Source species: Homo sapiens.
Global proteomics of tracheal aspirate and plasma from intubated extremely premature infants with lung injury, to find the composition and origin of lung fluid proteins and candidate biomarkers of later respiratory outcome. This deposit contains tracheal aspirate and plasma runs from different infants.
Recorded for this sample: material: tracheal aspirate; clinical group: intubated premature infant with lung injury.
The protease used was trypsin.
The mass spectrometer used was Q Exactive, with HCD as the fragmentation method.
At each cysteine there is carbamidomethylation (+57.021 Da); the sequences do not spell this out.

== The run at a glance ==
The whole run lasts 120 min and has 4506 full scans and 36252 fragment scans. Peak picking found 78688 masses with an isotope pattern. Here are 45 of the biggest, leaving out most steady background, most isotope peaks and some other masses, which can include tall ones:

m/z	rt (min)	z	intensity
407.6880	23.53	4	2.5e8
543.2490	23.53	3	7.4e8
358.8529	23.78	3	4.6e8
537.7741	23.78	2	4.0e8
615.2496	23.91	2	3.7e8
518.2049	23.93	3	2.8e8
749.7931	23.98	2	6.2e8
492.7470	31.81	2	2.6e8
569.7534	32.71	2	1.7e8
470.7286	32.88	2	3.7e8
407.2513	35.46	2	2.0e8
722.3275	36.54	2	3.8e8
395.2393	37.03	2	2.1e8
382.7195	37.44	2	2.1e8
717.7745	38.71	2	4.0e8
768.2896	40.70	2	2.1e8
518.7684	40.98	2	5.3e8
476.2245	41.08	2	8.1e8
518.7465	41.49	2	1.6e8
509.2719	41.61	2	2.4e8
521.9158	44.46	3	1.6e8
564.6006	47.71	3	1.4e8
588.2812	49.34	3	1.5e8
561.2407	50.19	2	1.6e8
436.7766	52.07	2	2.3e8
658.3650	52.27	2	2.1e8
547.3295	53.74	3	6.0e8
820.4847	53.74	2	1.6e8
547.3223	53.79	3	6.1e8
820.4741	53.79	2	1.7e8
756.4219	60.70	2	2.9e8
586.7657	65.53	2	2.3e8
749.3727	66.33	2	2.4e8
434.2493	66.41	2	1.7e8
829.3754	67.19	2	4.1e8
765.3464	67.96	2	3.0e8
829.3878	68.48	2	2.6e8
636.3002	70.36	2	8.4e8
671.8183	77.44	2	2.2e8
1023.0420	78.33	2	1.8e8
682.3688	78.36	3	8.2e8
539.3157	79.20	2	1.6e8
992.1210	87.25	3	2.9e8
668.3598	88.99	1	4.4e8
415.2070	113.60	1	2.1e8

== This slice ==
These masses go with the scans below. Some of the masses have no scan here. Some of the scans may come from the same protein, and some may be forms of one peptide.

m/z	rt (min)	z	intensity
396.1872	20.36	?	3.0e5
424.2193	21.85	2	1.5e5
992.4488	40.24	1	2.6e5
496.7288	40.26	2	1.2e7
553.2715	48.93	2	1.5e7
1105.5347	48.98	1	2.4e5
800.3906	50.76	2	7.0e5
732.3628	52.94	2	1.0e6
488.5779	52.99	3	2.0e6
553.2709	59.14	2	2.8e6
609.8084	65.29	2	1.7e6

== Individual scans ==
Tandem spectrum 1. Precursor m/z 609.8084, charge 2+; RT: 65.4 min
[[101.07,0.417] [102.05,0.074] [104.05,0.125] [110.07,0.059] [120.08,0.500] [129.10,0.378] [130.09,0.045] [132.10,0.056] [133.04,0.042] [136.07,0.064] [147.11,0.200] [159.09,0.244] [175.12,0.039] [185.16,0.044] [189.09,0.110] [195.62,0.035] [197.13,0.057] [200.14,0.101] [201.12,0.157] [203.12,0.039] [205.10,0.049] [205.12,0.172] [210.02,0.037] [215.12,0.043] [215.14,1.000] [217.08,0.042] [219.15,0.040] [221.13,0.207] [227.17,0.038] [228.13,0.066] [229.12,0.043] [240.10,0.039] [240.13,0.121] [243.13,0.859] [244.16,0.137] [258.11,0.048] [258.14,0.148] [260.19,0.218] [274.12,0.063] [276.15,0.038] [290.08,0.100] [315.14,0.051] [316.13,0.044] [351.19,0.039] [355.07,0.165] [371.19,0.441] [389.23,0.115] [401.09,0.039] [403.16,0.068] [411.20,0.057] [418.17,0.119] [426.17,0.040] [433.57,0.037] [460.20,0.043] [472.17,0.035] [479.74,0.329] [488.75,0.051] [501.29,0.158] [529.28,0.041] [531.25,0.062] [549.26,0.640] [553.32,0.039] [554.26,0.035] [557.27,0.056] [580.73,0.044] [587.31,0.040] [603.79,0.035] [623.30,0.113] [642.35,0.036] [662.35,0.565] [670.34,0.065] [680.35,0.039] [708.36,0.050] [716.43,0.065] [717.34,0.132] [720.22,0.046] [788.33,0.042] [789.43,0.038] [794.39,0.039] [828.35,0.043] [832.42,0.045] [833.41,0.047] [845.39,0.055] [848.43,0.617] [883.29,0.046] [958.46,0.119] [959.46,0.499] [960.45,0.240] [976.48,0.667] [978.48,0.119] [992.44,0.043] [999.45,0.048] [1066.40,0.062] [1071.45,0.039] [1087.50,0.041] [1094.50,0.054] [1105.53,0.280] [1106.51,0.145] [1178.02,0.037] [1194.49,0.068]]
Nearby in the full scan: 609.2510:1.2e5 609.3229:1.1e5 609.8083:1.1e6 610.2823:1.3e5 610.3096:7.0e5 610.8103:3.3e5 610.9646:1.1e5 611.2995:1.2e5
Marked peaks:
101.07 → imm. Q
102.05 → imm. E
132.10 → y1
133.04 → imm. C(cam)
159.09 → imm. W
215.14 → a2
240.10 → int EQ-H2O
240.13 → int EK-H2O
243.13 → b2
258.11 → int EQ
258.14 → int EK
260.19 → y2
274.12 → int LC
290.08 → int CE
315.14 → int QW
371.19 → b3
389.23 → y3
403.16 → int LCE
418.17 → int CEK
460.20 → int WLC
479.74 → y7-H2O²⁺
488.75 → y7²⁺
531.25 → y4-H2O
549.26 → y4
557.27 → b4
662.35 → y5
848.43 → y6
959.46 → y7-NH3
976.48 → y7
1087.50 → b8
1105.53 → y8
Sequence: LEQWLCEKL
Match confidence: 99%
Other possibilities: -
From: Alpha-lactalbumin (LALBA, P00709)

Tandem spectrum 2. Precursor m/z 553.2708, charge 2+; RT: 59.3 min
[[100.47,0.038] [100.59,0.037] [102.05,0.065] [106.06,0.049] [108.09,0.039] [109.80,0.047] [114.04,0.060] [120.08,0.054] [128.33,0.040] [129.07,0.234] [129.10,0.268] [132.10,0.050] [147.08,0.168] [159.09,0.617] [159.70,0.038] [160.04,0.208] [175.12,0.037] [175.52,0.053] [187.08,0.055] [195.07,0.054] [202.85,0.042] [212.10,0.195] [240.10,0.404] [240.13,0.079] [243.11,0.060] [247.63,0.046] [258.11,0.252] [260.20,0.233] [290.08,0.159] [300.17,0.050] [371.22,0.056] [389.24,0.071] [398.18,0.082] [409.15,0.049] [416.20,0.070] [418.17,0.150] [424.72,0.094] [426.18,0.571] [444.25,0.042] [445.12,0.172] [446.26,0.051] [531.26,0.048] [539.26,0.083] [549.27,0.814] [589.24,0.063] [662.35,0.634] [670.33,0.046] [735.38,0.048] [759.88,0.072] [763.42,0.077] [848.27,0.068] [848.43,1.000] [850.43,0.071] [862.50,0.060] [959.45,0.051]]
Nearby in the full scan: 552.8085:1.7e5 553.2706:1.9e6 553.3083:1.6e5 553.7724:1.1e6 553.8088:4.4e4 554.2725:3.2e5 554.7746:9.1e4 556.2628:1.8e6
Against scan 1, the neutral mass is about 113.08 Da lighter. Recurring here: scan 1's y1, y2, y3, y4, y5 and y6. Moved by the same mass: scan 1's b3 to 258.11 (b2 here).
Marked peaks:
102.05 → a1
132.10 → y1
159.09 → imm. W
240.10 → b2-H2O
258.11 → b2
260.20 → y2
290.08 → int CE
300.17 → int WL
371.22 → y3-H2O
389.24 → y3
416.20 → y6-NH3²⁺
418.17 → int CEK
424.72 → y6²⁺
426.18 → b3-H2O
531.26 → y4-H2O
539.26 → b4-H2O
549.27 → y4
589.24 → int WLCE
662.35 → y5
848.43 → y6
Sequence: EQWLCEKL
Match confidence: 99%
Other possibilities: -
From: Alpha-lactalbumin (LALBA, P00709)

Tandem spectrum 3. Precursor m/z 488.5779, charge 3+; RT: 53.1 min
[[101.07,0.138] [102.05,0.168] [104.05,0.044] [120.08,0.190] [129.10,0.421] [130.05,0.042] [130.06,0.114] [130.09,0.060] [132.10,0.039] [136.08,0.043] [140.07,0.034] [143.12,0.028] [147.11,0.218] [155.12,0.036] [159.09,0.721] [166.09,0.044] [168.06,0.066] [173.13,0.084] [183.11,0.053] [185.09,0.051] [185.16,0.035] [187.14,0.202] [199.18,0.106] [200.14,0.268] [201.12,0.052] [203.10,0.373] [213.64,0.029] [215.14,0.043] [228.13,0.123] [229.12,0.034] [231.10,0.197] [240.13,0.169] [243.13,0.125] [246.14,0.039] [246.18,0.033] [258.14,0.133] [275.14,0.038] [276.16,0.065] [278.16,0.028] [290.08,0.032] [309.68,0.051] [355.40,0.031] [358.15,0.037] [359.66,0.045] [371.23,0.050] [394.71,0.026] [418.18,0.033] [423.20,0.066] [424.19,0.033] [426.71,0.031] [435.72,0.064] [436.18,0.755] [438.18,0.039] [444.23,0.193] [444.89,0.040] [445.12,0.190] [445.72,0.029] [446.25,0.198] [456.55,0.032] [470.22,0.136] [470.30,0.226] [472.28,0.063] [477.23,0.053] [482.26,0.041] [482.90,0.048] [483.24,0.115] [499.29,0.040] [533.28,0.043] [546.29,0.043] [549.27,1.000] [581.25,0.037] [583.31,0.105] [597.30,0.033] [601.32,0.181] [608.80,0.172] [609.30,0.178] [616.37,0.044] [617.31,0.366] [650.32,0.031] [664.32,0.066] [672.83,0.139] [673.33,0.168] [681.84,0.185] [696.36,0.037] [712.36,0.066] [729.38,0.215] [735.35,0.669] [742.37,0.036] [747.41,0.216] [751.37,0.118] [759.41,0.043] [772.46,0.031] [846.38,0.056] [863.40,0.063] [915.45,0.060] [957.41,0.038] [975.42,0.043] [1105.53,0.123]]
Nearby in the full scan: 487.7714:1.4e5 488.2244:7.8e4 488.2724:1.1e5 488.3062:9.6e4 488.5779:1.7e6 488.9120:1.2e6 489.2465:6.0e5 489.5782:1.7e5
Marked peaks:
101.07 → imm. Q
102.05 → imm. E
129.10 → y1-H2O
130.09 → y1-NH3
147.11 → y1
159.09 → imm. W
203.10 → a2
215.14 → int LE-CO
231.10 → b2
243.13 → int LE
258.14 → y2-H2O
275.14 → y4²⁺
276.16 → y2
290.08 → int CE
359.66 → y5-NH3²⁺
371.23 → int EKL
418.18 → y3-H2O
423.20 → y6-H2O²⁺
436.18 → y3
472.28 → b4
482.90 → precursor-NH3³⁺
499.29 → int KLEQ
549.27 → y4
583.31 → b5-H2O
601.32 → b5
608.80 → y9-NH3²⁺
609.30 → y9-NH3²⁺ 13C
617.31 → y9²⁺
672.83 → y10-H2O²⁺
673.33 → y10-NH3²⁺
681.84 → y10²⁺
712.36 → b6-NH3
729.38 → b6
735.35 → y5
846.38 → y6-NH3
863.40 → y6
915.45 → b7
975.42 → y7-NH3
1105.53 → y8
Sequence: TEKLEQWLCEK
Match confidence: 99%
Other possibilities: -
From: Alpha-lactalbumin (LALBA, P00709)

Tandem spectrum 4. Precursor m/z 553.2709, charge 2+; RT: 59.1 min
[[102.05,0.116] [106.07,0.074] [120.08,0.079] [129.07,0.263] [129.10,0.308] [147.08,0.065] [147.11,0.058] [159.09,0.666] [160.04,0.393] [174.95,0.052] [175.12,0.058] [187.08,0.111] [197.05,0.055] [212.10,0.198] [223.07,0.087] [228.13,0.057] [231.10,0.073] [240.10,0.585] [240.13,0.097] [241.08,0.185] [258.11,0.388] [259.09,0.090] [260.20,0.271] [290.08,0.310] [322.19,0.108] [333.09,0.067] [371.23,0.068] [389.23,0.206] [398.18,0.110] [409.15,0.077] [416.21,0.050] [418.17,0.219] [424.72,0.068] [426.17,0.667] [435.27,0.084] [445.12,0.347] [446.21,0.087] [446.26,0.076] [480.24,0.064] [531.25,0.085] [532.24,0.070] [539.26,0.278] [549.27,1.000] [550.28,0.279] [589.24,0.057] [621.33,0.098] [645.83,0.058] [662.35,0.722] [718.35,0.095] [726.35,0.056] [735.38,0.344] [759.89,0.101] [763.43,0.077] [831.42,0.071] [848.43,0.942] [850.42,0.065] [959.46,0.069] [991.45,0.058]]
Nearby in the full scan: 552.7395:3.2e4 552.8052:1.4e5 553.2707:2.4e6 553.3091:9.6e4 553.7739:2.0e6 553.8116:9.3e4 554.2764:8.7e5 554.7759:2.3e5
Same precursor as scan 2 and at about the same time. Recurring here: scan 2's b2, y2, y3, y4, y5, y6 and y6²⁺.
Marked peaks:
102.05 → a1
159.09 → imm. W
240.10 → b2-H2O
241.08 → b2-NH3
258.11 → b2
260.20 → y2
290.08 → int CE
371.23 → y3-H2O
389.23 → y3
416.21 → y6-NH3²⁺
418.17 → int CEK
424.72 → y6²⁺
426.17 → b3-H2O
480.24 → y7-NH3²⁺
531.25 → y4-H2O
532.24 → y4-NH3
539.26 → b4-H2O
549.27 → y4
662.35 → y5
848.43 → y6
959.46 → y7-NH3
Sequence: EQWLCEKL
Match confidence: 99%
Other possibilities: -
From: Alpha-lactalbumin (LALBA, P00709)

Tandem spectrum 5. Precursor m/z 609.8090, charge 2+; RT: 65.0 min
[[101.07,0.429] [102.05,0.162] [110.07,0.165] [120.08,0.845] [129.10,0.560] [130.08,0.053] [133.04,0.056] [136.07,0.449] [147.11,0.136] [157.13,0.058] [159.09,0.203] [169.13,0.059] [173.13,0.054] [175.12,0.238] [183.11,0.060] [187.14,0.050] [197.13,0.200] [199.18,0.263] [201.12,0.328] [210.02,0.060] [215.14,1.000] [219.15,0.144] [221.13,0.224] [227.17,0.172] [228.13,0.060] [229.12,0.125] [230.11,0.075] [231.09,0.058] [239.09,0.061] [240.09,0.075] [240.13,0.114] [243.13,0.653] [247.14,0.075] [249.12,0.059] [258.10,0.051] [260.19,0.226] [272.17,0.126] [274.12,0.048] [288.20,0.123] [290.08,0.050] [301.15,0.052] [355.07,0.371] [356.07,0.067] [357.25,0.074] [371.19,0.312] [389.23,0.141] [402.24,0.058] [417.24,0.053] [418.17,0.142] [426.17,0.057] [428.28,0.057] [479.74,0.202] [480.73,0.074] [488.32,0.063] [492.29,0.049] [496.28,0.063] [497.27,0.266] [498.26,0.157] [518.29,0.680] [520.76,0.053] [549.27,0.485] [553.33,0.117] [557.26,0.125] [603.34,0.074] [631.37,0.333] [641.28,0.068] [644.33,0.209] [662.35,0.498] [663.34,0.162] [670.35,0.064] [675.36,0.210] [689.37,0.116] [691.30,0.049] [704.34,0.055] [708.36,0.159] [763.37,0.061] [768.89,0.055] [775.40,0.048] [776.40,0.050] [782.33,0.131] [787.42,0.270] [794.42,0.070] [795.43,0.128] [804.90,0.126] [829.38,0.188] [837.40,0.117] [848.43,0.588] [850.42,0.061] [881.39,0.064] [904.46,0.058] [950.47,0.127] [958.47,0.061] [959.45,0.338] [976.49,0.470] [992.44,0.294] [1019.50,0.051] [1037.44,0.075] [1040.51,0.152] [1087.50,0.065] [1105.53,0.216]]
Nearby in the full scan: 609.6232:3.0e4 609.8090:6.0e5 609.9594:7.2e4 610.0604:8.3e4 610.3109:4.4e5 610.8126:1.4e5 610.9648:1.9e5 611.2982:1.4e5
Same precursor as scan 1 and at about the same time. The peaks in common include scan 1's b4, y2, y3, y4, y5, y6, y7 and y8.
Marked peaks:
101.07 → imm. Q
102.05 → imm. E
133.04 → imm. C(cam)
159.09 → imm. W
215.14 → a2
243.13 → b2
260.19 → y2
371.19 → b3
389.23 → y3
418.17 → int CEK
479.74 → y7-H2O²⁺
549.27 → y4
557.26 → b4
644.33 → y5-H2O
662.35 → y5
670.35 → b5
848.43 → y6
958.47 → y7-H2O
959.45 → y7-NH3
976.49 → y7
1105.53 → y8
Sequence: LEQWLCEKL
Match confidence: 99%
Other possibilities: -
From: Alpha-lactalbumin (LALBA, P00709)

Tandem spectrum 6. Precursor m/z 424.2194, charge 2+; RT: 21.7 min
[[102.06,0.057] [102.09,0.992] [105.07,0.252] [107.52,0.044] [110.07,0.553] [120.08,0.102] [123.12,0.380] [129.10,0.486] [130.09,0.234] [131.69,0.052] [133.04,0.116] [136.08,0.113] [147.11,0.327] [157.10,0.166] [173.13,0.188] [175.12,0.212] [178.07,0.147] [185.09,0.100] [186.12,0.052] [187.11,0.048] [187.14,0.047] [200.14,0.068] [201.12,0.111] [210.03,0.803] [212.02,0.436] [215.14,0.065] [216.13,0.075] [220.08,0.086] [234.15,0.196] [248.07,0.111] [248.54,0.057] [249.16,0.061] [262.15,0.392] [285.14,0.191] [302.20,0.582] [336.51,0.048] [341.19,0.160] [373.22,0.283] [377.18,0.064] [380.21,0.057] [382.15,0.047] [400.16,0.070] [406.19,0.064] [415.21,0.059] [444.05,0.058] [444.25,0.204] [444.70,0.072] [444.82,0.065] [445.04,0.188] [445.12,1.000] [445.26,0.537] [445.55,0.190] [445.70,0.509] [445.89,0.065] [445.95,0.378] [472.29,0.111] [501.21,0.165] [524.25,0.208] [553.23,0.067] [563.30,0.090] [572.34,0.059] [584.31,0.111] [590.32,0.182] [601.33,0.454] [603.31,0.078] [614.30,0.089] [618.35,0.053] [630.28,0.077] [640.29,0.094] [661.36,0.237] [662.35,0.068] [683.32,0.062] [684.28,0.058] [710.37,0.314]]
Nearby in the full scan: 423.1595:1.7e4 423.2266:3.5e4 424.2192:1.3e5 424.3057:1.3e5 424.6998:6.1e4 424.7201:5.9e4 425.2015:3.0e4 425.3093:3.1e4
Marked peaks:
110.07 → imm. H
120.08 → imm. F
129.10 → y1-H2O
130.09 → y1-NH3
147.11 → y1
216.13 → y2-H2O
234.15 → y2
285.14 → b2
382.15 → b3-H2O
400.16 → b3
415.21 → precursor-H2O²⁺
501.21 → b4
563.30 → y5
614.30 → b5
683.32 → b6-H2O
710.37 → y6
Sequence: HFDTLSK
Match confidence: 99%
Other possibilities: -
From: Protein S100-A12 (S100A12, P80511)

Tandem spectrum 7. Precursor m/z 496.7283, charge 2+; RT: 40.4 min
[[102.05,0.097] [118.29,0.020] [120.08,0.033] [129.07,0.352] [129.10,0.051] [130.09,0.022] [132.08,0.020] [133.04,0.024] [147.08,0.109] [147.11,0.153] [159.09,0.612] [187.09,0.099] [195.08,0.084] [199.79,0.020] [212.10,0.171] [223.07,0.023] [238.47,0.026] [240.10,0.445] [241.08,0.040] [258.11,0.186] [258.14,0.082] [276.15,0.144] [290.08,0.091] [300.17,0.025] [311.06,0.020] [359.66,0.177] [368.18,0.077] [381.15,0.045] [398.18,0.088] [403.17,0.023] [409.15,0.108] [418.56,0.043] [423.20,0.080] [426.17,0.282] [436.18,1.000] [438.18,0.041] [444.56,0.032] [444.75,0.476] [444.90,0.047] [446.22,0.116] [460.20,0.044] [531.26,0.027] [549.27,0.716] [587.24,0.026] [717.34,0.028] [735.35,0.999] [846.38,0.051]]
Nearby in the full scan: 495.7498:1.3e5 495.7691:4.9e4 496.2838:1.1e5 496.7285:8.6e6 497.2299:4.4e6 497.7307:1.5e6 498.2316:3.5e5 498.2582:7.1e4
Relative to scan 2, the neutral mass is about 113.09 Da lighter. Shared peaks include that scan's b2. Shifted by that mass: scan 2's y2 to 147.11 (y1 here), y3 to 276.15 (y2 here), y4 to 436.18 (y3 here), y5 to 549.27 (y4 here), y6 to 735.35 (y5 here).
Marked peaks:
102.05 → a1
129.10 → y1-H2O
130.09 → y1-NH3
133.04 → imm. C(cam)
147.11 → y1
159.09 → imm. W
240.10 → b2-H2O
241.08 → b2-NH3
258.11 → b2
258.14 → y2-H2O
276.15 → y2
290.08 → int CE
300.17 → int WL
359.66 → y5-NH3²⁺
368.18 → y5²⁺
423.20 → y6-H2O²⁺
426.17 → b3-H2O
436.18 → y3
460.20 → int WLC
531.26 → y4-H2O
549.27 → y4
717.34 → y5-H2O
735.35 → y5
846.38 → y6-NH3
Sequence: EQWLCEK
Match confidence: 99%
Other possibilities: -
From: Alpha-lactalbumin (LALBA, P00709)

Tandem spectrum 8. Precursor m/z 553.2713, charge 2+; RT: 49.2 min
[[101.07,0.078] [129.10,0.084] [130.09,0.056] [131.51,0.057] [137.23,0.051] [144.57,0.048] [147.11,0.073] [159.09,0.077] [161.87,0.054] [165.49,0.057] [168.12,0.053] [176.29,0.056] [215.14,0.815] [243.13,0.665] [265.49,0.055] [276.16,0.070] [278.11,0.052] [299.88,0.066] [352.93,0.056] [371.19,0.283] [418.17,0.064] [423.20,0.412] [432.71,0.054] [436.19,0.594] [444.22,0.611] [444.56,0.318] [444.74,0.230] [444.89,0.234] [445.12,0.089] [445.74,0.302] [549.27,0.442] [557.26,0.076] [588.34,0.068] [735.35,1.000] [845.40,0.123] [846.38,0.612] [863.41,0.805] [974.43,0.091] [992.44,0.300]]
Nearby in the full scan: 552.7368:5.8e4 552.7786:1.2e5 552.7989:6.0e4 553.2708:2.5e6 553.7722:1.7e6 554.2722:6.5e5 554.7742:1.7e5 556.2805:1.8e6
Against scan 1, the neutral mass is about 113.07 Da lighter. Shared peaks include that scan's b2 and b3. Moved by the same mass: scan 1's y3 to 276.16 (y2 here), y4 to 436.19 (y3 here), y5 to 549.27 (y4 here), y6 to 735.35 (y5 here), y7 to 863.41 (y6 here).
Marked peaks:
101.07 → imm. Q
129.10 → y1-H2O
130.09 → y1-NH3
147.11 → y1
159.09 → imm. W
215.14 → a2
243.13 → b2
276.16 → y2
371.19 → b3
418.17 → y3-H2O
423.20 → y6-H2O²⁺
436.19 → y3
549.27 → y4
735.35 → y5
845.40 → y6-H2O
846.38 → y6-NH3
863.41 → y6
974.43 → y7-H2O
992.44 → y7
Sequence: LEQWLCEK
Match confidence: 99%
Other possibilities: -
From: Alpha-lactalbumin (LALBA, P00709)

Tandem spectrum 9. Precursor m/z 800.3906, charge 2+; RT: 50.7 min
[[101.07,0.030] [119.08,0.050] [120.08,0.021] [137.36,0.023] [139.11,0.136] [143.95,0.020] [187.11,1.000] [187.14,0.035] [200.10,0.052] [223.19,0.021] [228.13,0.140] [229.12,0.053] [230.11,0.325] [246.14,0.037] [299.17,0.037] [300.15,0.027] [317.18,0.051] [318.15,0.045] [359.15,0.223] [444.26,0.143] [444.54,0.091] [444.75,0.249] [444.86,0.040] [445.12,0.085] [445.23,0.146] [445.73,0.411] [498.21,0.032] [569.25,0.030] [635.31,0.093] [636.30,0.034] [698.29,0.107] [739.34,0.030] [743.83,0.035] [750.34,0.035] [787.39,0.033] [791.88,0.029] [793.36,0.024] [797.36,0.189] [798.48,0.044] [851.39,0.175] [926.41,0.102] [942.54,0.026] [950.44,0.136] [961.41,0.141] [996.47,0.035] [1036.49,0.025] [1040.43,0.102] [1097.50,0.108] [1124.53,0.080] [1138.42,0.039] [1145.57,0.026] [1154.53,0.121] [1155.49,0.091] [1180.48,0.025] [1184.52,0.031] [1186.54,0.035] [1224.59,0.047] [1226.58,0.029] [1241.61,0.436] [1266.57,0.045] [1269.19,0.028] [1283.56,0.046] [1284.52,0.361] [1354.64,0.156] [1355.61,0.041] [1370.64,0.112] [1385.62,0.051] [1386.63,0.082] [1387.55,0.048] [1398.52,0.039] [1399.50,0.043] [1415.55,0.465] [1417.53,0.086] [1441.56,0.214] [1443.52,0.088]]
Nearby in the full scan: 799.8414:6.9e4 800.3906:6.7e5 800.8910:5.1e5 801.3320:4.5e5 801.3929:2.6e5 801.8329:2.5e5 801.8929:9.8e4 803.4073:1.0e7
Marked peaks:
101.07 → imm. Q
120.08 → imm. F
228.13 → y2-H2O
229.12 → y2-NH3
230.11 → b2
246.14 → y2
299.17 → y3-H2O
300.15 → y3-NH3
317.18 → y3
359.15 → b3
787.39 → y7
791.88 → precursor-NH3²⁺
950.44 → b8
1097.50 → b9
1184.52 → b10
1224.59 → y11-NH3
1241.61 → y11
1266.57 → b11-NH3
1354.64 → b12
Sequence: TQEPTQQHFSVAQV
Match confidence: 99%
Other possibilities: -
From: Myeloblastin (PRTN3, P24158)

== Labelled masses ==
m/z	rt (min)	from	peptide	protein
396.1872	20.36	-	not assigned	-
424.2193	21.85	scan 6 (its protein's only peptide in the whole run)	HFDTLSK	S100A12 (rests on one peptide)
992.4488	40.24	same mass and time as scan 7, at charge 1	EQWLCEK	LALBA
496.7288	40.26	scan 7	EQWLCEK	LALBA
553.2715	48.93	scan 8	LEQWLCEK	LALBA
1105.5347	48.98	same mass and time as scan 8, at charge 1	LEQWLCEK	LALBA
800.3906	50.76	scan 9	TQEPTQQHFSVAQV	PRTN3
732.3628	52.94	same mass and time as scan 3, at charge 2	TEKLEQWLCEK	LALBA
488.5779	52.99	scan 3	TEKLEQWLCEK	LALBA
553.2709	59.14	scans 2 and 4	EQWLCEKL	LALBA
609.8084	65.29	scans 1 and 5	LEQWLCEKL	LALBA

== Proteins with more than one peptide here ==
- Scans 1, 2, 3, 4, 5, 7 and 8: 5 peptides of Alpha-lactalbumin (LALBA, P00709). These scans cover residues 131-142 of its 142 residues.